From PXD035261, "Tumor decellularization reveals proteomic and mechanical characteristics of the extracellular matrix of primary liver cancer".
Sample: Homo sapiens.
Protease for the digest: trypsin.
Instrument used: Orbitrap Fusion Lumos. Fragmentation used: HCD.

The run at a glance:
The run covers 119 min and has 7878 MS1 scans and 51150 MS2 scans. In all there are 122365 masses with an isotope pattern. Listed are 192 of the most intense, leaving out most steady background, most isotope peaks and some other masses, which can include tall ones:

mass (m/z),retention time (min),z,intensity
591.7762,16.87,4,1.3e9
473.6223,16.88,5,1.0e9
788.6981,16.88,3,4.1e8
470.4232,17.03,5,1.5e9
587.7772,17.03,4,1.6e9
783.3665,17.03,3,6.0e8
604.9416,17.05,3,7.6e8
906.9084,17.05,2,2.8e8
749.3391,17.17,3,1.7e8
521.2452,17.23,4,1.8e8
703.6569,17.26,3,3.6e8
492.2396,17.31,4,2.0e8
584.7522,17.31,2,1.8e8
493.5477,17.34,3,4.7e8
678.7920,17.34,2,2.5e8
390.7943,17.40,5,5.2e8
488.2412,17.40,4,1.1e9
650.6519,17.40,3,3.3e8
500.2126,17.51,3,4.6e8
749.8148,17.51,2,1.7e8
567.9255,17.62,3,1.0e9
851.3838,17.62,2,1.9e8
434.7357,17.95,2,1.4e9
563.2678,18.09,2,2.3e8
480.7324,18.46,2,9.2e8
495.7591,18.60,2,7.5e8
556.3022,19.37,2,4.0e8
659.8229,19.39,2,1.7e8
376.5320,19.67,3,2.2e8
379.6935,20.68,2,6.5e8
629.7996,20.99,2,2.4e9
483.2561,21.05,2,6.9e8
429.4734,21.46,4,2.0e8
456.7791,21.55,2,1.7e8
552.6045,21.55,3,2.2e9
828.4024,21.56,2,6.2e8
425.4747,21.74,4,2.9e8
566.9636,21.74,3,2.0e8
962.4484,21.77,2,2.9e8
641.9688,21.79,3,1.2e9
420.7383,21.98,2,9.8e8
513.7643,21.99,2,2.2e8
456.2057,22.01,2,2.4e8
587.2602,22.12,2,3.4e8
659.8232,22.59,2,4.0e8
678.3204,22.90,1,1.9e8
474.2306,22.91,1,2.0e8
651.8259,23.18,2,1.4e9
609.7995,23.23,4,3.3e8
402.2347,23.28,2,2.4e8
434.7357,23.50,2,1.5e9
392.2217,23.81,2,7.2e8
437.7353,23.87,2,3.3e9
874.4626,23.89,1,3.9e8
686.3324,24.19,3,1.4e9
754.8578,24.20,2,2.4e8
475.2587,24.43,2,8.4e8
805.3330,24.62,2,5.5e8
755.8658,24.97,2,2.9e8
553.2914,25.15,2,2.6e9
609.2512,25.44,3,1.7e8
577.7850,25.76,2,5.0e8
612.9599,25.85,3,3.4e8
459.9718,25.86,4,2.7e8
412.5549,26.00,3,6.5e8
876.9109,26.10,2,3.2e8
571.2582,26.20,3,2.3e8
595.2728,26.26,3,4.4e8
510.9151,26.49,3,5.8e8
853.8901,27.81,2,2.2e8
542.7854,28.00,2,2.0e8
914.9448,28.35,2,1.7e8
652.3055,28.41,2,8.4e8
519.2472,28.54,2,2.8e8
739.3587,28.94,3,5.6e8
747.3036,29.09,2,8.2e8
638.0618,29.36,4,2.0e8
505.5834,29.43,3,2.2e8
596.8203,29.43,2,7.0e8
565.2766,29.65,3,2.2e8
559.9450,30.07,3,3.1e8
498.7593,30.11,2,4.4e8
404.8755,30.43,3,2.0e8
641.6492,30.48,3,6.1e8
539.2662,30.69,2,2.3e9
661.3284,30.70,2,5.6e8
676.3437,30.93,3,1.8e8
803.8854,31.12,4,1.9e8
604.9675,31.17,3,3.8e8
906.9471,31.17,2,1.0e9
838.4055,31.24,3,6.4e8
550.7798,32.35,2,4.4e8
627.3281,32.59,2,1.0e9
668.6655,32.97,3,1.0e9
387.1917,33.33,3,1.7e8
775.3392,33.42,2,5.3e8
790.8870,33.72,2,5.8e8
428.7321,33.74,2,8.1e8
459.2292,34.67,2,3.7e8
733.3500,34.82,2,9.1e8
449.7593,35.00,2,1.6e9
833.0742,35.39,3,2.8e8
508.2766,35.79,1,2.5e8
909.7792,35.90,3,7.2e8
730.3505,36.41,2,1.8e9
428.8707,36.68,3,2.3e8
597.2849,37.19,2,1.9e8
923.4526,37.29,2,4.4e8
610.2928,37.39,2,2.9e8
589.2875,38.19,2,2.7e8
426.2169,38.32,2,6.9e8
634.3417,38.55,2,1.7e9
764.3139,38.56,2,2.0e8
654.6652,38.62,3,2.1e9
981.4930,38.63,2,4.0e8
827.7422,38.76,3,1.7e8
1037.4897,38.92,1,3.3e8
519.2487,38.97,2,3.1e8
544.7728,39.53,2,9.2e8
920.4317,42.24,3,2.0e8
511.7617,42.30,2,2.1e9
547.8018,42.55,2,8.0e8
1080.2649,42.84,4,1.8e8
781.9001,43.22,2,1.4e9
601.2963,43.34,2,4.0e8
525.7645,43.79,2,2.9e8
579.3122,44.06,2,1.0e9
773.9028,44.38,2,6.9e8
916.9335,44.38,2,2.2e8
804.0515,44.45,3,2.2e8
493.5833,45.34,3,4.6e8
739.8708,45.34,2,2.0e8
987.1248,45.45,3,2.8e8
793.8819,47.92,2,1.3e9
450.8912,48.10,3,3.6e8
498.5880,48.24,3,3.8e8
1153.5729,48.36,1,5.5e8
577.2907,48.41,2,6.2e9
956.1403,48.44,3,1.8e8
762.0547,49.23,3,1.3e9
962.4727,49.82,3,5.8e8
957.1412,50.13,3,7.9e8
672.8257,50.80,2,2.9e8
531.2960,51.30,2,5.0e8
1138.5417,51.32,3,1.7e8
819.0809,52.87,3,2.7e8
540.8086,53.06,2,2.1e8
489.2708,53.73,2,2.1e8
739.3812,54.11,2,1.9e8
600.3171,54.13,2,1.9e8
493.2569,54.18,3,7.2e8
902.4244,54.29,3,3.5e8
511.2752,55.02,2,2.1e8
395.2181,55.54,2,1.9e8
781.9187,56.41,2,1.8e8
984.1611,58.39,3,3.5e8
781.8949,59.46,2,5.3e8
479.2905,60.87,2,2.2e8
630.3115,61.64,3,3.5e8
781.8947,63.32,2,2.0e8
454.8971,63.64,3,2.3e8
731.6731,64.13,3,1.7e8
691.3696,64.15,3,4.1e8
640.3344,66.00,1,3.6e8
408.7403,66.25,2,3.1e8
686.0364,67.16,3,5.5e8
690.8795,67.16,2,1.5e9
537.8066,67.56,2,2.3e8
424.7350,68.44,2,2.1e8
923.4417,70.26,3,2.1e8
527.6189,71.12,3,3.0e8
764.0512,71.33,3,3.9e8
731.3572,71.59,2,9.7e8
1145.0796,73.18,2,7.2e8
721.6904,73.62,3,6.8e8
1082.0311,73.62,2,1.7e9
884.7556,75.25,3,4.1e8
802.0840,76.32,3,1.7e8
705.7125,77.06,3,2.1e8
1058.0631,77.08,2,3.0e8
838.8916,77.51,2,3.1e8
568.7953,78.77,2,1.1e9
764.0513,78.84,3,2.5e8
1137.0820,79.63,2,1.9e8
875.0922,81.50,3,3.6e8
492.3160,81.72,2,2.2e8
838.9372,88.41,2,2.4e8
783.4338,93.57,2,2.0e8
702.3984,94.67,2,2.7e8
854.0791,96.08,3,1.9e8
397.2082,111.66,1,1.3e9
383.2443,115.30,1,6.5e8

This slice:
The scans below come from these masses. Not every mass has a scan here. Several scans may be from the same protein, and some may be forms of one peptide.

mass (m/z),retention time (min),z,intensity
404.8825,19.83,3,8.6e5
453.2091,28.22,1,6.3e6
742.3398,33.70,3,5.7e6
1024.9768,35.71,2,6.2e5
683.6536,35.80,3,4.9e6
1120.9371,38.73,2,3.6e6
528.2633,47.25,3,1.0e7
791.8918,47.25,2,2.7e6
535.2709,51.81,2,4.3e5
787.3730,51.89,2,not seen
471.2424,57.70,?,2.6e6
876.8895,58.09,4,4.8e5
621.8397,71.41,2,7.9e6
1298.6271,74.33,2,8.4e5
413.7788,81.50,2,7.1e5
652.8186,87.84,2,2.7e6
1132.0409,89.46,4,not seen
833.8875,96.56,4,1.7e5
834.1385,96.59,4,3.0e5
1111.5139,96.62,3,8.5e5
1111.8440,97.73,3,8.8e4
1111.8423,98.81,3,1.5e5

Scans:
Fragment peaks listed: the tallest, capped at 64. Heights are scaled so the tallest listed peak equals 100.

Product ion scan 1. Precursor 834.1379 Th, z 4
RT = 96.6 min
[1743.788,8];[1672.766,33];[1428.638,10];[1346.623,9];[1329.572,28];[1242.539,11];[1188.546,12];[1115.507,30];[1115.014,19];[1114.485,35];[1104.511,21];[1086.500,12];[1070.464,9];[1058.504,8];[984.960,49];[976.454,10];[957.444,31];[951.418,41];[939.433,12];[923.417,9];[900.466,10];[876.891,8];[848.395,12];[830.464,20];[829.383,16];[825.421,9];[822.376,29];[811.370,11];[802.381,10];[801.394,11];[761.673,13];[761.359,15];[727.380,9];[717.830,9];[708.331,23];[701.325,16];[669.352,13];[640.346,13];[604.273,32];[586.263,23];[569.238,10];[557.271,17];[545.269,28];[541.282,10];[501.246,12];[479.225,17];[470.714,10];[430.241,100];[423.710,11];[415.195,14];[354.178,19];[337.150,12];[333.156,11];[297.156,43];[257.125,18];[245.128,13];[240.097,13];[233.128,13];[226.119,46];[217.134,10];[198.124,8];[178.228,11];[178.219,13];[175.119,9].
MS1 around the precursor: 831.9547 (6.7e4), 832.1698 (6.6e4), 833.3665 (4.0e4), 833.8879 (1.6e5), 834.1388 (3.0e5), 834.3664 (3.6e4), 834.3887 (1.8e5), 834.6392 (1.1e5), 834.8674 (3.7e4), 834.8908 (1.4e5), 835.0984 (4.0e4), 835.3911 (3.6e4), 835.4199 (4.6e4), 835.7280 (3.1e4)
Peak assignments: y1 = 175.119 | internal-QP-CO = 198.124 | internal-FP-CO = 217.134 | internal-QP = 226.119 | b2-NH3 = 240.097 | internal-FP = 245.128 | b2 = 257.125 | internal-PQA = 297.156 | b3-NH3 = 337.150 | b3 = 354.178 | y4 = 430.241 | internal-PQQF = 501.246 | y5 = 545.269 | internal-PYPQA = 557.271 | b5-H2O = 586.263 | b5 = 604.273 | internal-PQAPFV = 640.346 | b6 = 701.325 | y6 = 708.331 | internal-PQQFPY = 761.359 | a7 = 801.394 | b7-H2O = 811.370 | y7 = 822.376 | b7 = 829.383 | b8-H2O = 939.433 | y8 = 951.418 | b8 = 957.444 | y17-NH3++ = 976.454 | y17++ = 984.960 | b9-H2O = 1086.500 | b9 = 1104.511 | y9 = 1114.485 | y19++ = 1115.014 | y19++ 13C = 1115.507 | y20++ = 1188.546 | y10 = 1242.539 | y11 = 1329.572 | b11-H2O = 1346.623 | y12 = 1428.638 | y14 = 1672.766 | y15 = 1743.788
Candidate sequences:
* QQPSYPQQFPYPQAPFVSQYENYDPASR with an M+1 precursor (prob. 99%)

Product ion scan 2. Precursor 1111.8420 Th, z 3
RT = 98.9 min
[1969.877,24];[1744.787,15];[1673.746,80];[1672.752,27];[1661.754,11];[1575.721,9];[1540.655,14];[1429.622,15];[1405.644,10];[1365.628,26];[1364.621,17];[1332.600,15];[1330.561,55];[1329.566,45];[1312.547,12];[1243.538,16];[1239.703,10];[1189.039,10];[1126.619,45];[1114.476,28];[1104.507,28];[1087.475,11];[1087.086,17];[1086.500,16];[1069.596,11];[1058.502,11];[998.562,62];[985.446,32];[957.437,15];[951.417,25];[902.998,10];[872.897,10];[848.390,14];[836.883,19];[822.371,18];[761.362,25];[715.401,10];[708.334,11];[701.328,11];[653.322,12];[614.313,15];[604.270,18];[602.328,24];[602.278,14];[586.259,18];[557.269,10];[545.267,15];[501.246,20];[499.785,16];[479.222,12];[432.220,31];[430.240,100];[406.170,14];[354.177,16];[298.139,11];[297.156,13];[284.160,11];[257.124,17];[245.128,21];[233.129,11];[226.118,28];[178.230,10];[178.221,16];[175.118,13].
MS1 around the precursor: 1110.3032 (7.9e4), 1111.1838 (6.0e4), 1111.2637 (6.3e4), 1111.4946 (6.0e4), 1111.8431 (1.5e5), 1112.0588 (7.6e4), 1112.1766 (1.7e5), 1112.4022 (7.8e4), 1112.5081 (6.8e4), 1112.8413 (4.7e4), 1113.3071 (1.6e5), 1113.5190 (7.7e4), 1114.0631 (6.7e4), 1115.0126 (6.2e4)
Peak assignments: y1 = 175.118 | internal-QP = 226.118 | y2-NH3 = 245.128 | b2 = 257.124 | internal-PQA = 297.156 | b3 = 354.177 | y4 = 430.240 | internal-PQQF = 501.246 | y5 = 545.267 | internal-PYPQA = 557.269 | b5-H2O = 586.259 | b5 = 604.270 | b6 = 701.328 | y6 = 708.334 | internal-PQQFPY = 761.362 | y7 = 822.371 | y15++ = 872.897 | y8 = 951.417 | b8 = 957.437 | y17++ = 985.446 | b9-H2O = 1086.500 | b9-NH3 = 1087.475 | b9 = 1104.507 | y9 = 1114.476 | y20++ = 1189.039 | y10 = 1243.538 | y11-H2O = 1312.547 | y11 = 1330.561 | b11 = 1364.621 | y23++ = 1365.628 | y12 = 1429.622 | y14 = 1673.746 | y15 = 1744.787 | y17 = 1969.877
Candidate sequences:
* QQPSYPQQFPYPQAPFVSQ[Deamidated]YENYDPASR (prob. 50%)
* QQPSYPQQFPYPQ[Deamidated]APFVSQYENYDPASR (prob. 40%)
Positional isomers that this scan does not fully resolve.

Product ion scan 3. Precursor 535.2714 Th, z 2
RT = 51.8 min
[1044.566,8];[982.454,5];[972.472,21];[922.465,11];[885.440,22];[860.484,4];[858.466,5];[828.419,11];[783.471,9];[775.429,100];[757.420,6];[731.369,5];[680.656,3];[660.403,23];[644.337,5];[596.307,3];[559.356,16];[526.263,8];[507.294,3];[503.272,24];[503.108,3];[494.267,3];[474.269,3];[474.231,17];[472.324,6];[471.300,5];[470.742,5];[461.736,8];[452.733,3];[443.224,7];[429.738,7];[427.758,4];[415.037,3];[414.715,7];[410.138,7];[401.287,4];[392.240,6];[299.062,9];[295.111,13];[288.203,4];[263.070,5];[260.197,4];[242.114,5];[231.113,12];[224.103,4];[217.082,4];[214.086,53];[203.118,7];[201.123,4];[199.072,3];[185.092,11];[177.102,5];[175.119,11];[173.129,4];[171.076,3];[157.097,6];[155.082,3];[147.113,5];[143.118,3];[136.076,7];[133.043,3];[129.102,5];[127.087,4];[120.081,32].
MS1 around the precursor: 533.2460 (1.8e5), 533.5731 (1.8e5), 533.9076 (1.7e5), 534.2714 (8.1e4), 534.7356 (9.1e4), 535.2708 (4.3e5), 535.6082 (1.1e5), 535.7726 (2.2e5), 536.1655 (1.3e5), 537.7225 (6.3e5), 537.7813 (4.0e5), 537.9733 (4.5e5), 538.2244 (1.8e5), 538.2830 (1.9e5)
Peak assignments: imm. F = 120.081 | y1 = 175.119 | internal-DT-H2O = 199.072 | internal-DT = 217.082 | b2-CH4SO = 231.113 | internal-M[Oxidation]D = 263.070 | y2 = 288.203 | b2 = 295.111 | y3 = 401.287 | b3 = 410.138 | y8-CH4SO++ = 429.738 | y8-H2O++ = 452.733 | y8++ = 461.736 | y4 = 472.324 | precursor-CH4SO++ = 503.272 | precursor-H2O++ = 526.263 | y5 = 559.356 | y6 = 660.403 | y7-H2O = 757.420 | y7 = 775.429 | y8-CH4SO = 858.466 | y8 = 922.465
Candidate sequences:
* FM[Oxidation]DTSALIR (prob. 99%)

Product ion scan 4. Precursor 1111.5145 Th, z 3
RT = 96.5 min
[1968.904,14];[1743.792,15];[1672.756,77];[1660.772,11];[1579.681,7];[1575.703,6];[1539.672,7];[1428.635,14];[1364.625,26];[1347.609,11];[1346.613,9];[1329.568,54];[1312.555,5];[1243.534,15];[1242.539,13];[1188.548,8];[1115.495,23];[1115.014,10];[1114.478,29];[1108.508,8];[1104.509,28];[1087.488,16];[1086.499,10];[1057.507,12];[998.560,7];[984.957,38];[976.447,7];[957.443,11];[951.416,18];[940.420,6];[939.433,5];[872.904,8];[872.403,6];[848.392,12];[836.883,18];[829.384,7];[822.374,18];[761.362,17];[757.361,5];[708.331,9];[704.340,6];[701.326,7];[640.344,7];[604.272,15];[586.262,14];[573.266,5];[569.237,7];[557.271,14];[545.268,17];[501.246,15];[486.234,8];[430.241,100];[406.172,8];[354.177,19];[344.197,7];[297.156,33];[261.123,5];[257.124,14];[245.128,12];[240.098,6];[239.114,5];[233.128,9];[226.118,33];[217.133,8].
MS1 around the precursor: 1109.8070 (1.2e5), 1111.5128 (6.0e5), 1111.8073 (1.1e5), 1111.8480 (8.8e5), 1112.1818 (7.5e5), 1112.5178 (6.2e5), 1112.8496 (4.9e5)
Peak assignments: internal-FP-CO = 217.133 | internal-QP = 226.118 | internal-YP-CO = 233.128 | b2-H2O = 239.114 | b2-NH3 = 240.098 | internal-FP = 245.128 | b2 = 257.124 | internal-YP = 261.123 | internal-PQA = 297.156 | internal-PFV = 344.197 | b3 = 354.177 | y4 = 430.241 | internal-PYPQ = 486.234 | internal-PQQF = 501.246 | y5 = 545.268 | internal-PYPQA = 557.271 | internal-PSYPQ = 573.266 | b5-H2O = 586.262 | b5 = 604.272 | internal-PQAPFV = 640.344 | b6 = 701.326 | y6 = 708.331 | internal-PQQFPY = 761.362 | y7 = 822.374 | b7 = 829.384 | y14++ = 836.883 | y15++ = 872.403 | y15++ 13C = 872.904 | b8-H2O = 939.433 | b8-NH3 = 940.420 | y8 = 951.416 | b8 = 957.443 | y17-NH3++ = 976.447 | y17++ = 984.957 | b9-H2O = 1086.499 | b9-NH3 = 1087.488 | b9 = 1104.509 | y9 = 1114.478 | y19++ = 1115.014 | y20++ = 1188.548 | y10 = 1242.539 | y10 13C = 1243.534 | y11 = 1329.568 | b11-H2O = 1346.613 | b11-NH3 = 1347.609 | b11 = 1364.625 | y12 = 1428.635 | y13 = 1575.703 | b14 = 1660.772 | y14 = 1672.756 | y15 = 1743.792 | y17 = 1968.904
Candidate sequences:
* QQPSYPQQFPYPQAPFVSQYENYDPASR (prob. 99%)

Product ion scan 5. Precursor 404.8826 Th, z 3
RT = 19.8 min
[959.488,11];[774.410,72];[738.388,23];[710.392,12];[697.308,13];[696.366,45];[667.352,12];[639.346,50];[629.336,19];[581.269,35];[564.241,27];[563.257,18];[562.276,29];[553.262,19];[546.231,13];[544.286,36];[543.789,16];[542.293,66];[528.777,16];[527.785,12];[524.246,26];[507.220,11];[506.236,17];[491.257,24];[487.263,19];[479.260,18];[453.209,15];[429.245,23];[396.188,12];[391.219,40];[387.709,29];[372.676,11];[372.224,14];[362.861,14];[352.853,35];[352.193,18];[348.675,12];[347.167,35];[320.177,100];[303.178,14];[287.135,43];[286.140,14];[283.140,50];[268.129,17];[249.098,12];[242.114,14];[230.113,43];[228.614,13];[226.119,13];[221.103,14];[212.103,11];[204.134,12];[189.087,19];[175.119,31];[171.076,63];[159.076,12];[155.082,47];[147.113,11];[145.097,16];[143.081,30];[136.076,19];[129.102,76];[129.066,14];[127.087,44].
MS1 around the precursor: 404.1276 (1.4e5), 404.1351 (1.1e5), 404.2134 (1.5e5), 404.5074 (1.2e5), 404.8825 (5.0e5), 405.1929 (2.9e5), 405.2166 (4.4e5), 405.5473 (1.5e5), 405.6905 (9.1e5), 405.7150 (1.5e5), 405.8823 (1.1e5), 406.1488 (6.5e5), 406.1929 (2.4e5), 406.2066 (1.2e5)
Peak assignments: y1-H2O = 129.102 | y1 = 147.113 | b2 = 159.076 | y11+++ = 352.193 | y8-H2O++ = 391.219 | b5-H2O = 396.188 | y10++ = 479.260 | y11++ = 527.785 | y6 = 629.336 | y7-H2O = 710.392
Candidate sequences:
* TGPTGAVGDRGPK (prob. 75%)
* anything else (prob. 25%)

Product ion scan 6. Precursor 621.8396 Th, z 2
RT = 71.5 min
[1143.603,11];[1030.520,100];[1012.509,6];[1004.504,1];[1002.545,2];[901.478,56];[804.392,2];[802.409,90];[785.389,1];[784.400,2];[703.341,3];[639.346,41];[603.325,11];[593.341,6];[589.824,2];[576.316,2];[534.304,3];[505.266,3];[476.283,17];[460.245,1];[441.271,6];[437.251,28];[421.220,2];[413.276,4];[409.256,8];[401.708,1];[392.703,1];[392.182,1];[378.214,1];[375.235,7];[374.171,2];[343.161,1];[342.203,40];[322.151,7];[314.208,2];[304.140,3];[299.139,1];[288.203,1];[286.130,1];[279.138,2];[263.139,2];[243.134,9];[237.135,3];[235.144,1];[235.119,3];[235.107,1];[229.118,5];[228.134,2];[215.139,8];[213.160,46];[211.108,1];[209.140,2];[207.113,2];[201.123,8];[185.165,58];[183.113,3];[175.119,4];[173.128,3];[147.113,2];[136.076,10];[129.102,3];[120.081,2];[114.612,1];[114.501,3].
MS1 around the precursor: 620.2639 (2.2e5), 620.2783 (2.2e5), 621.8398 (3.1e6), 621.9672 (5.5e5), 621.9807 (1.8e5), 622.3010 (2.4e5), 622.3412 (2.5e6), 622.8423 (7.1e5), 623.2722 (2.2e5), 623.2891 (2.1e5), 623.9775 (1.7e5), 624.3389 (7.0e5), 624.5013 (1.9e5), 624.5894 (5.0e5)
Peak assignments: imm. Y = 136.076 | internal-SL-CO = 173.128 | y1 = 175.119 | internal-SL-H2O = 183.113 | a2 = 185.165 | internal-SL = 201.123 | internal-EV-H2O = 211.108 | b2 = 213.160 | internal-LE-CO = 215.139 | internal-EV = 229.118 | internal-VY-CO = 235.144 | internal-LE = 243.134 | internal-VY = 263.139 | y2 = 288.203 | a3 = 314.208 | b3 = 342.203 | internal-EVY-H2O = 374.171 | y3 = 375.235 | internal-EVY = 392.182 | y6-H2O++ = 392.703 | y6++ = 401.708 | a4 = 413.276 | b4 = 441.271 | y4 = 476.283 | internal-LEVY = 505.266 | y5 = 639.346 | y6-H2O = 784.400 | y6-NH3 = 785.389 | y6 = 802.409 | y7 = 901.478 | y8-H2O = 1012.509 | y8 = 1030.520 | y9 = 1143.603
Candidate sequences:
* VLEVYYTSLR (prob. 99%)

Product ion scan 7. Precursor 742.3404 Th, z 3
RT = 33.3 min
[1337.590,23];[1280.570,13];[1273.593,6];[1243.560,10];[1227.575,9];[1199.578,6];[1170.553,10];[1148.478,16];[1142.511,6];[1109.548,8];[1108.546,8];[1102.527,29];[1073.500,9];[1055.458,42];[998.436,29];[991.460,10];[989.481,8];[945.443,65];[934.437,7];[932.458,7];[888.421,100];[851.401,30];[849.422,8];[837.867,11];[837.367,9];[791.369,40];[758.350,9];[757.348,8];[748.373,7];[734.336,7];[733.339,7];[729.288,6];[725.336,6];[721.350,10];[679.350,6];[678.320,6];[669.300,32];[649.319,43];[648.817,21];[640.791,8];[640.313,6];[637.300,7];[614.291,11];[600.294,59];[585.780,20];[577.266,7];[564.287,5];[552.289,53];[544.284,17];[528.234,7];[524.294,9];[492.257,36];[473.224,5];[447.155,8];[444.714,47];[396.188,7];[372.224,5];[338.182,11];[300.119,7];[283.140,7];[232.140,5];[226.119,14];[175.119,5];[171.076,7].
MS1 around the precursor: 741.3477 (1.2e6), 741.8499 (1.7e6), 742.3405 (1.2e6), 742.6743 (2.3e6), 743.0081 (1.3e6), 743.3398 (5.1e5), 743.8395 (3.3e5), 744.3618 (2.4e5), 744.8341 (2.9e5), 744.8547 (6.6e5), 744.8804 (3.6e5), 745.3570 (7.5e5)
Peak assignments: internal-P[Oxidation]G = 171.076 | y1 = 175.119 | internal-PQ = 226.119 | internal-GPQ = 283.140 | internal-P[Oxidation]GE = 300.119 | y7++ = 396.188 | y8++ = 444.714 | internal-P[Oxidation]GEM[Oxidation] = 447.155 | y9++ = 473.224 | y4 = 492.257 | a6 = 524.294 | b11++ = 528.234 | b6 = 552.289 | y11-NH3++ = 577.266 | y11++ = 585.780 | y12++ = 614.291 | b13++ = 640.791 | b14++ = 669.300 | y6 = 678.320 | y7 = 791.369 | y16++ = 837.367 | y16++ 13C = 837.867 | b9 = 851.401 | y8 = 888.421 | b10-CH4SO = 934.437 | y9 = 945.443 | b11-CH4SO = 991.460 | b10 = 998.436 | b11 = 1055.458 | y10 = 1073.500 | y11 = 1170.553 | y12 = 1227.575 | b14-CH4SO = 1273.593 | b13 = 1280.570 | b14 = 1337.590
Candidate sequences:
* RGPP[Oxidation]GAP[Oxidation]GEM[Oxidation]GPQGPP[Oxidation]GEP[Oxidation]GFR (prob. 70%)
* anything else (prob. 30%)

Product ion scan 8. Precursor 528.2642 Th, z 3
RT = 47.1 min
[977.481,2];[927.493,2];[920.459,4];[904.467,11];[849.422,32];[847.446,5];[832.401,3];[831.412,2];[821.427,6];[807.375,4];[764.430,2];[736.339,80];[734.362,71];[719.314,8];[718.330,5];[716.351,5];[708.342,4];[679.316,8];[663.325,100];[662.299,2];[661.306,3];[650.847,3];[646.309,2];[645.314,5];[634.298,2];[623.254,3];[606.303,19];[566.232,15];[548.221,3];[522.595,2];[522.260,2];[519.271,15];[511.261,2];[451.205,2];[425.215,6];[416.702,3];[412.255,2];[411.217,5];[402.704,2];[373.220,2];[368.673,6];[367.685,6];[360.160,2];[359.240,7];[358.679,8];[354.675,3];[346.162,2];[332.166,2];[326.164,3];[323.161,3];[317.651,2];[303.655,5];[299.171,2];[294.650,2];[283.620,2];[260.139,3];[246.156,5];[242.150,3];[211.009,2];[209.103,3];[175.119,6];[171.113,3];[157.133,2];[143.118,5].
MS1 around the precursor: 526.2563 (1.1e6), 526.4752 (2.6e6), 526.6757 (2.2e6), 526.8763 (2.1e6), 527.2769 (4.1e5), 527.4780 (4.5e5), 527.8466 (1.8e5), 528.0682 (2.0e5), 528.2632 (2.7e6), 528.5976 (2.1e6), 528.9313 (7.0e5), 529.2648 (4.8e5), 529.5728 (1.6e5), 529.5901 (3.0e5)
Peak assignments: internal-LG-CO = 143.118 | internal-LG = 171.113 | y1 = 175.119 | b2 = 209.103 | internal-GLA = 242.150 | y2 = 246.156 | y4++ = 260.139 | b5++ = 283.620 | y5-H2O++ = 294.650 | internal-GLAG = 299.171 | y5++ = 303.655 | y6-H2O++ = 323.161 | y6++ = 332.166 | y7-H2O++ = 358.679 | y3 = 359.240 | b7-NH3++ = 360.160 | y7++ = 367.685 | b7++ = 368.673 | b8-NH3++ = 416.702 | b8++ = 425.215 | b4 = 451.205 | y4 = 519.271 | precursor-H2O+++ = 522.260 | precursor-H2O+++ 13C = 522.595 | b5-H2O = 548.221 | b5 = 566.232 | y5 = 606.303 | y6-H2O = 645.314 | b6-H2O = 661.306 | y6 = 663.325 | b6 = 679.316 | a7 = 708.342 | y7-H2O = 716.351 | b7-H2O = 718.330 | b7-NH3 = 719.314 | y7 = 734.362 | b7 = 736.339 | a8 = 821.427 | b8-H2O = 831.412 | b8-NH3 = 832.401 | y8 = 847.446 | b8 = 849.422 | y9 = 904.467 | b9 = 920.459 | b10 = 977.481
Candidate sequences:
* AHNQDLGLAGSC[Carbamidomethyl]LAR (prob. 98%)

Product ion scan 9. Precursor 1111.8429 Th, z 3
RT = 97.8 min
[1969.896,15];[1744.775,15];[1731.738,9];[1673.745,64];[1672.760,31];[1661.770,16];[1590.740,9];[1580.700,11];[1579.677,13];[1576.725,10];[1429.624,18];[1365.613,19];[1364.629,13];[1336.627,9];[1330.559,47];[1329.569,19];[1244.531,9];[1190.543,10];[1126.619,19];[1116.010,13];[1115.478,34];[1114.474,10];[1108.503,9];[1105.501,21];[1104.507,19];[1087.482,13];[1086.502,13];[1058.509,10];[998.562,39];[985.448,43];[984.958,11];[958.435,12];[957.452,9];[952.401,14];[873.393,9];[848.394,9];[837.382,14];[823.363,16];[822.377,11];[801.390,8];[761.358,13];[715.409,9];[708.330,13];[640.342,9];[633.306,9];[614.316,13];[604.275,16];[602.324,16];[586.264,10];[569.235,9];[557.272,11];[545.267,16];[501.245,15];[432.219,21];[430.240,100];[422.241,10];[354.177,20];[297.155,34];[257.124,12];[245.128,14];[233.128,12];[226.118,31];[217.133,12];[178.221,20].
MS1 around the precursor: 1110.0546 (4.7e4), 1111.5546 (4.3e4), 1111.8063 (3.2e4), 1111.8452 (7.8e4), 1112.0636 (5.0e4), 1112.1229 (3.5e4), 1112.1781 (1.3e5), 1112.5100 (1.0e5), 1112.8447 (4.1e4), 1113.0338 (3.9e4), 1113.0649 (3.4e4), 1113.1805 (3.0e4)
Compared with scan 4, this peptide measures about 0.99 Da heavier. The peaks in common include scan 4's b3, b5, b8, b9, b11, y4, y5 and y6. Shifted by that mass: that scan's y7 to 823.363, y8 to 952.401, y9 to 1115.478, y11 to 1330.559, y12 to 1429.624.
Peak assignments: internal-QP = 226.118 | y2-NH3 = 245.128 | b2 = 257.124 | internal-PQA = 297.155 | b3 = 354.177 | y4 = 430.240 | internal-PQQF = 501.245 | y5 = 545.267 | internal-PYPQA = 557.272 | b5-H2O = 586.264 | b5 = 604.275 | internal-PQAPFV = 640.342 | y6 = 708.330 | internal-PQQFPY = 761.358 | y7 = 823.363 | y14++ = 837.382 | y8 = 952.401 | b8 = 957.452 | y17++ = 985.448 | b9-H2O = 1086.502 | b9-NH3 = 1087.482 | b9 = 1104.507 | b9 13C = 1105.501 | y9 = 1115.478 | y11 = 1330.559 | a11 = 1336.627 | b11 = 1364.629 | y23++ = 1365.613 | y12 = 1429.624 | y14 = 1673.745 | y15 = 1744.775 | y17 = 1969.896
Candidate sequences:
* QQPSYPQQFPYPQAPFVSQYEN[Deamidated]YDPASR (prob. 98%)

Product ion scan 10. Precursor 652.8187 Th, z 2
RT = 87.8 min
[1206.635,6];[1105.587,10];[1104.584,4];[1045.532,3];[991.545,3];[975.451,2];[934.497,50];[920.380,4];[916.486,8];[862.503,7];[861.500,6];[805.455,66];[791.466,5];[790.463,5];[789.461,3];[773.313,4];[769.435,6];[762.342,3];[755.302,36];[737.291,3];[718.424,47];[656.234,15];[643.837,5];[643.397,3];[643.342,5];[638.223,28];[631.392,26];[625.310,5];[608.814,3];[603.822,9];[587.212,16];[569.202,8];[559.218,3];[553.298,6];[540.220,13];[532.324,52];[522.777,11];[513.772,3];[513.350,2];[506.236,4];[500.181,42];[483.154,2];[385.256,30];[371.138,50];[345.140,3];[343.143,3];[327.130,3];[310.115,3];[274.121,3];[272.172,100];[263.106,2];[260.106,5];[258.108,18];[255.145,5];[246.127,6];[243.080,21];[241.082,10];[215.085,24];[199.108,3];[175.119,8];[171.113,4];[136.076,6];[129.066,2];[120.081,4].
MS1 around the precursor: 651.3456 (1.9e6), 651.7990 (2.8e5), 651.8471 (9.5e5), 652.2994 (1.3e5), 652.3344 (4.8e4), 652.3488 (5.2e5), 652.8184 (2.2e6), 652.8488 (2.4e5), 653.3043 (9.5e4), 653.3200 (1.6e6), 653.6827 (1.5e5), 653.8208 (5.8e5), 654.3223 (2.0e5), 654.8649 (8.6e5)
Peak assignments: imm. F = 120.081 | y1 = 175.119 | a2 = 215.085 | b2 = 243.080 | y2-NH3 = 255.145 | internal-QE = 258.108 | y2 = 272.172 | internal-QES-H2O = 327.130 | a3 = 343.143 | internal-QES = 345.140 | b3 = 371.138 | y3 = 385.256 | b4-NH3 = 483.154 | b4 = 500.181 | y9-H2O++ = 522.777 | y4 = 532.324 | a5 = 559.218 | b5-H2O = 569.202 | b5 = 587.212 | y5 = 631.392 | b6-H2O = 656.234 | y6 = 718.424 | b7-H2O = 755.302 | b7 = 773.313 | y7 = 805.455 | y8-H2O = 916.486 | b8 = 920.380 | y8 = 934.497 | y9-NH3 = 1045.532
Candidate sequences:
* C[Pyro-carbamidomethyl]VQESSVFIPR (prob. 75%)
* anything else (prob. 25%)

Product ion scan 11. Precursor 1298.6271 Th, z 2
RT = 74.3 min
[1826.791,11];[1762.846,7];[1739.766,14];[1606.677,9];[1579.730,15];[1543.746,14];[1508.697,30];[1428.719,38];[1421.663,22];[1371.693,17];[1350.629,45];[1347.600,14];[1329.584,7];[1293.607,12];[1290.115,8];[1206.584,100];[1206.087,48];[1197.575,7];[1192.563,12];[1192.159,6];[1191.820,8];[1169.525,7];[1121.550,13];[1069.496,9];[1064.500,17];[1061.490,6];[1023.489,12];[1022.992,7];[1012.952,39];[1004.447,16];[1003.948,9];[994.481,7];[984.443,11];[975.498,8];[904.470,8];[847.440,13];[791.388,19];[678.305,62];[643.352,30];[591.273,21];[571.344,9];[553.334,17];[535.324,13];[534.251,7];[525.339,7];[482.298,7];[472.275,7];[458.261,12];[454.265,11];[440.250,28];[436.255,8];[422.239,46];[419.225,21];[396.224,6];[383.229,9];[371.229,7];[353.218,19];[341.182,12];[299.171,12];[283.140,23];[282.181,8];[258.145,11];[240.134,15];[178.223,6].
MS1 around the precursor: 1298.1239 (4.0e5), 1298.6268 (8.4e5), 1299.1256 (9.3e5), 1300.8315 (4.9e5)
Peak assignments: internal-GPQ = 283.140 | internal-GLQ = 299.171 | y6 = 643.352 | y8 = 847.440 | y9 = 975.498 | y19++ = 994.481 | y20++ = 1022.992 | y20++ 13C = 1023.489 | y24-NH3++ = 1197.575 | y24++ = 1206.087 | y24++ 13C = 1206.584 | precursor-NH3++ = 1290.115 | y13 = 1371.693 | y14 = 1428.719 | y17 = 1762.846
Candidate sequences:
* GQP[Oxidation]GPVGPQGYNGP[Oxidation]P[Oxidation]GLQGFP[Oxidation]GLQGR (prob. 30%)
* GQPGP[Oxidation]VGPQGYNGP[Oxidation]P[Oxidation]GLQGFP[Oxidation]GLQGR (prob. 5%)
* anything else (prob. 65%)
Positional isomers that this scan does not fully resolve.

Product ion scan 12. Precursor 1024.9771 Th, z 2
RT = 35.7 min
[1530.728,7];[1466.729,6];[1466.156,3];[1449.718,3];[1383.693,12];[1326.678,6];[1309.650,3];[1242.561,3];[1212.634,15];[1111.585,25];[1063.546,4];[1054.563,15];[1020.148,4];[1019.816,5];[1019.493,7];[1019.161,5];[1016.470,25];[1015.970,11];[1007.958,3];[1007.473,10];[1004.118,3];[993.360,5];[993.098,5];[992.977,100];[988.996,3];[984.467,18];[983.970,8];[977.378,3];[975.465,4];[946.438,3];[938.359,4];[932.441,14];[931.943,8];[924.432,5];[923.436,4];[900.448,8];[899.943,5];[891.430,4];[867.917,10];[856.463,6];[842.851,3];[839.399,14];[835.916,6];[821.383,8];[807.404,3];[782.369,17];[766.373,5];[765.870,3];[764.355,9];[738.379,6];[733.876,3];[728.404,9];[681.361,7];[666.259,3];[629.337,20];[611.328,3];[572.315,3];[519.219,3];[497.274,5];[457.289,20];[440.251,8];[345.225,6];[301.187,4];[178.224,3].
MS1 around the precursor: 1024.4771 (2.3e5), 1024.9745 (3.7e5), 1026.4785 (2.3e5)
Peak assignments: y3 = 301.187 | y4 = 457.289 | b5 = 519.219 | y5 = 572.315 | y6-H2O = 611.328 | y6 = 629.337 | b6 = 666.259 | y7 = 728.404 | y16++ = 765.870 | y16++ 13C = 766.373 | y17-CH4SO++ = 807.404 | y18-CH4SO++ = 835.916 | y17++ = 839.399 | y9 = 856.463 | y18++ = 867.917 | y19-CH4SO++ = 899.943 | y19-CH4SO++ 13C = 900.448 | y19-NH3++ = 923.436 | y19++ = 931.943 | y19++ 13C = 932.441 | b9 = 938.359 | b10-H2O = 977.378 | precursor-CH4SO++ = 992.977 | precursor-H2O++ = 1015.970 | precursor-NH3++ = 1016.470 | y11 = 1054.563 | y12 = 1111.585 | y13 = 1212.634 | y14-NH3 = 1309.650 | y14 = 1326.678 | y15 = 1383.693 | y16-CH4SO = 1466.729 | y16 = 1530.728
Candidate sequences:
* GEQGFM[Oxidation]GNTGPTGAVGDRGPK (prob. 99%)

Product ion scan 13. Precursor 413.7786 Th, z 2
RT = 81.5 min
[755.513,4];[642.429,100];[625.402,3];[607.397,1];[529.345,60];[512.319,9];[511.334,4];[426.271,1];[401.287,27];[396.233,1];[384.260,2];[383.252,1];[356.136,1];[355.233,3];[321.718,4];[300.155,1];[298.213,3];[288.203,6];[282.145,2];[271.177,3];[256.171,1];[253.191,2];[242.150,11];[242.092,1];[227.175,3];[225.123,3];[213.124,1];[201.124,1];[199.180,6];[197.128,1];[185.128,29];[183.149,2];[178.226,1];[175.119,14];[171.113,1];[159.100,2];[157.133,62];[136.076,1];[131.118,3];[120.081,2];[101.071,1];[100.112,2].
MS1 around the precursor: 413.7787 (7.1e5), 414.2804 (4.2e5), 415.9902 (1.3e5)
Peak assignments: imm. Q = 101.071 | a2 = 157.133 | y1 = 175.119 | b2 = 185.128 | internal-LL-CO = 199.180 | internal-LL = 227.175 | internal-LQ = 242.150 | y2-NH3 = 271.177 | y2 = 288.203 | b3 = 298.213 | y5++ = 321.718 | internal-LLQ = 355.233 | y3-NH3 = 384.260 | y3 = 401.287 | b4 = 426.271 | y4-H2O = 511.334 | y4-NH3 = 512.319 | y4 = 529.345 | y5-NH3 = 625.402 | y5 = 642.429 | y6 = 755.513
Candidate sequences:
* ALLQLLR (prob. 99%)

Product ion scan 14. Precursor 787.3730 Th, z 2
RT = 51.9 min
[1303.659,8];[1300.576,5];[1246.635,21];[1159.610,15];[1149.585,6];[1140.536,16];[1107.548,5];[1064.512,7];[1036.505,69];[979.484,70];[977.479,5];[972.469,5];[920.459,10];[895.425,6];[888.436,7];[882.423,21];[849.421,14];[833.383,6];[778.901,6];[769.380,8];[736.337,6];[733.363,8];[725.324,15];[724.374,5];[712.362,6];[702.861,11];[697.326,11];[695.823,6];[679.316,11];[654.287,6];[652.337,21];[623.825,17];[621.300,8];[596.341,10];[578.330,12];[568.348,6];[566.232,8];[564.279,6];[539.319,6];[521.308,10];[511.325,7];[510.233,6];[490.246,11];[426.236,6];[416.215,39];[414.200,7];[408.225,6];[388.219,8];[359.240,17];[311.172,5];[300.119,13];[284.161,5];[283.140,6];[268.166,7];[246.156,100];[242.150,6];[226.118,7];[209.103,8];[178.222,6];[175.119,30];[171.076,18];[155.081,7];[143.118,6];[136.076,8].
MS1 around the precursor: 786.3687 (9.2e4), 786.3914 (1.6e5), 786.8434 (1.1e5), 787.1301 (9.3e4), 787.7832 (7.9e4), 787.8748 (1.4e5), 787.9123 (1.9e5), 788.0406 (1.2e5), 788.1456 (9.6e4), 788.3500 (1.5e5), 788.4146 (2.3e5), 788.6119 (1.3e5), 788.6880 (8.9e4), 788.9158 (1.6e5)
Relative to scan 8, the neutral mass is about 9.04 Da lighter. The peaks in common include scan 8's b6, b7, b8, b9, b10, y1, y2 and y3. Shifted by that mass: scan 8's y4 to 510.233, y6 to 654.287, y7 to 725.324, y9 to 895.425.
Peak assignments: y1 = 175.119 | b2 = 209.103 | internal-GLA = 242.150 | y2 = 246.156 | y3 = 359.240 | internal-QDLG = 414.200 | y4 = 510.233 | b5 = 566.232 | y6 = 654.287 | b6 = 679.316 | y7 = 725.324 | b7 = 736.337 | b8 = 849.421 | y9 = 895.425 | b9 = 920.459 | b10 = 977.479 | b11 = 1064.512
Candidate sequences:
* AHNQDLGLAGSC[Trioxidation]LAR (prob. 90%)

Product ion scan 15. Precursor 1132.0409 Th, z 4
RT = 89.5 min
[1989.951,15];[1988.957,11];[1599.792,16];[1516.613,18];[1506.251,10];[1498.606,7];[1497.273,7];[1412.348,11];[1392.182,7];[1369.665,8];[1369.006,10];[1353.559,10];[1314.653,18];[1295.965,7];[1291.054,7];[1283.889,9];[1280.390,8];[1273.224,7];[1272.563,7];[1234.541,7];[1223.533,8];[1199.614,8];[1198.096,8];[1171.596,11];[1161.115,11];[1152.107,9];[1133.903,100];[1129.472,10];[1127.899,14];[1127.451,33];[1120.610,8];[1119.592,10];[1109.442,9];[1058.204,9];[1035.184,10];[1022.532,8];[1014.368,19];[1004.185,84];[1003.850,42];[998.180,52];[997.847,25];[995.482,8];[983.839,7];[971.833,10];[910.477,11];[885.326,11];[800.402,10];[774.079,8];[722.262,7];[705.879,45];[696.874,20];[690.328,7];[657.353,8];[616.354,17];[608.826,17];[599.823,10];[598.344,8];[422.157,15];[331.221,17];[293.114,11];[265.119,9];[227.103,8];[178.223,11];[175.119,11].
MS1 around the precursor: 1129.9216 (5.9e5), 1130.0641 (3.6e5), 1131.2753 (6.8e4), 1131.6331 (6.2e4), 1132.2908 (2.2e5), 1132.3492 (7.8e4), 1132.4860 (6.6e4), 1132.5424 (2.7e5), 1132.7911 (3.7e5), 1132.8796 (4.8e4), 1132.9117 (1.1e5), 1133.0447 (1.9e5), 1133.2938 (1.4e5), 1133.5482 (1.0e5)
Peak assignments: y1 = 175.119 | internal-PE = 227.103 | a2 = 265.119 | b2 = 293.114 | y2 = 331.221 | b3 = 422.157 | y5-H2O = 598.344 | y11-H2O++ = 599.823 | y11++ = 608.826 | y5 = 616.354 | y12++ = 657.353 | internal-PPQGFY = 690.328 | y13-H2O++ = 696.874 | y13++ = 705.879 | y21+++ = 774.079 | b8 = 885.326 | y27+++ = 1003.850 | y27+++ 13C = 1004.185 | b9 = 1014.368 | y9 = 1022.532 | y28+++ = 1058.204 | b10-H2O = 1109.442 | y10 = 1119.592 | b10 = 1127.451 | y21-NH3++ = 1152.107 | y11-NH3 = 1199.614 | b12 = 1353.559 | b13-H2O = 1498.606 | b13 = 1516.613
Candidate sequences:
* YEEYGGGEELPEYPPQGFYPAPERPYVPPPPPPPDGLDRR (prob. 90%)

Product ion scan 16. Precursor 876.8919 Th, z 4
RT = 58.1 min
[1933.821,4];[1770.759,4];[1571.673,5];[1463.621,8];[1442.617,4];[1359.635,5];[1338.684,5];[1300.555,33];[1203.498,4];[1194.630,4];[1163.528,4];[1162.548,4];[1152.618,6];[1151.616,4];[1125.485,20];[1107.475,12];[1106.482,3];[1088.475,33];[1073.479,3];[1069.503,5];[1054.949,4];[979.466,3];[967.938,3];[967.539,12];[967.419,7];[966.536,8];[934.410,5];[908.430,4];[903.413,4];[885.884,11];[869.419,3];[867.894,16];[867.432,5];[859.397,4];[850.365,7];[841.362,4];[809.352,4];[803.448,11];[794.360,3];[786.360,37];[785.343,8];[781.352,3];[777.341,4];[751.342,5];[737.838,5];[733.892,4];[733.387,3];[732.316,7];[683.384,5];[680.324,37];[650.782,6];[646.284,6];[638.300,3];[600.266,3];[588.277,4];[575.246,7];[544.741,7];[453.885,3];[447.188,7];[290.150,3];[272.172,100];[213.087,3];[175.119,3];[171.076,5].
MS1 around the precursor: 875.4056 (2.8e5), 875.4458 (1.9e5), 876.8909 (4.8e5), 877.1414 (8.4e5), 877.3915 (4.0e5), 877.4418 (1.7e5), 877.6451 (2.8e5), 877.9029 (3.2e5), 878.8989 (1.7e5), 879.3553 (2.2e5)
Peak assignments: internal-P[Oxidation]G = 171.076 | y1 = 175.119 | internal-PD = 213.087 | y2 = 272.172 | internal-P[Oxidation]GFE = 447.188 | y14+++ = 453.885 | internal-P[Oxidation]GFEQ = 575.246 | b5 = 588.277 | y6 = 638.300 | internal-P[Oxidation]GFEQA = 646.284 | y14++ = 680.324 | y15++ = 737.838 | b6 = 751.342 | y16++ = 786.360 | b15-H2O++ = 841.362 | b15++ = 850.365 | y17++ = 867.894 | b16++ = 885.884 | y18++ = 903.413 | y9 = 908.430 | b8 = 967.419 | y10 = 979.466 | b10-H2O = 1107.475 | b10 = 1125.485 | y14 = 1359.635 | b13 = 1442.617 | b14 = 1571.673 | b16 = 1770.759 | b17 = 1933.821
Candidate sequences:
* YSHSLYSEGTP[Oxidation]GFEQAYPDPGPEAAQAHGGDPR (prob. 70%)
* anything else (prob. 30%)

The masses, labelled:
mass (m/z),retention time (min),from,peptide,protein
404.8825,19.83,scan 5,TGPTGAVGDRGPK (uncertain),"COL4A2, if the peptide is right"
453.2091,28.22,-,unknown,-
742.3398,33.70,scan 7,RGPP[Oxidation]GAP[Oxidation]GEM[Oxidation]GPQGPP[Oxidation]GEP[Oxidation]GFR (uncertain),"COL4A2, if the peptide is right"
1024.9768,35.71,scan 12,GEQGFM[Oxidation]GNTGPTGAVGDRGPK,COL4A2
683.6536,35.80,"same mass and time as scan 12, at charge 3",GEQGFM[Oxidation]GNTGPTGAVGDRGPK,COL4A2
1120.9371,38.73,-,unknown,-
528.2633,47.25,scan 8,AHNQDLGLAGSC[Carbamidomethyl]LAR,COL4A2
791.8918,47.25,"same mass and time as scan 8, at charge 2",AHNQDLGLAGSC[Carbamidomethyl]LAR,COL4A2
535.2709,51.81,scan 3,FM[Oxidation]DTSALIR,MFNG
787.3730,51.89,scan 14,AHNQDLGLAGSC[Trioxidation]LAR,COL4A2
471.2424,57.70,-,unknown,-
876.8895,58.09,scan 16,YSHSLYSEGTP[Oxidation]GFEQAYPDPGPEAAQAHGGDPR (uncertain),"LOXL1, if the peptide is right"
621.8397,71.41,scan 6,VLEVYYTSLR,CXCL13
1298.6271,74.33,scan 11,GQP[Oxidation]GPVGPQGYNGP[Oxidation]P[Oxidation]GLQGFP[Oxidation]GLQGR (only a guess),"COL4A2, if the peptide is right"
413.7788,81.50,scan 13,ALLQLLR,MFNG (or a close relative)
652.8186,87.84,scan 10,C[Pyro-carbamidomethyl]VQESSVFIPR (uncertain),"CXCL13, if the peptide is right"
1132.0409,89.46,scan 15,YEEYGGGEELPEYPPQGFYPAPERPYVPPPPPPPDGLDRR,LOXL1
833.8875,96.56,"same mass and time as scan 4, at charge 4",QQPSYPQQFPYPQAPFVSQYENYDPASR,LOXL1
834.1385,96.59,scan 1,QQPSYPQQFPYPQAPFVSQYENYDPASR with an M+1 precursor,LOXL1
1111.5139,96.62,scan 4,QQPSYPQQFPYPQAPFVSQYENYDPASR,LOXL1
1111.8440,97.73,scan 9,QQPSYPQQFPYPQAPFVSQYEN[Deamidated]YDPASR,LOXL1
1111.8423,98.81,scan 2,QQPSYPQQFPYPQAPFVSQ[Deamidated]YENYDPASR (site uncertain),LOXL1

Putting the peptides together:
- Scans 1, 2, 4, 9 and 15: 2 peptides of Lysyl oxidase homolog 1 (LOXL1, Q08397). These scans cover residues 169-196 and 234-273 of its 574 residues. Scan 16 may belong here too.
- Scans 3 and 13: 2 peptides of Beta-1,3-N-acetylglucosaminyltransferase manic fringe (MFNG, O00587). These scans cover residues 151-157 and 220-228 of its 321 residues. 1 of the peptides could also come from a close relative.
- Scans 8, 12 and 14: 2 peptides of Collagen alpha-2(IV) chain (COL4A2, P08572). These scans cover residues 1350-1370 and 1526-1540 of its 1712 residues. Scans 5, 7 and 11 may belong here too.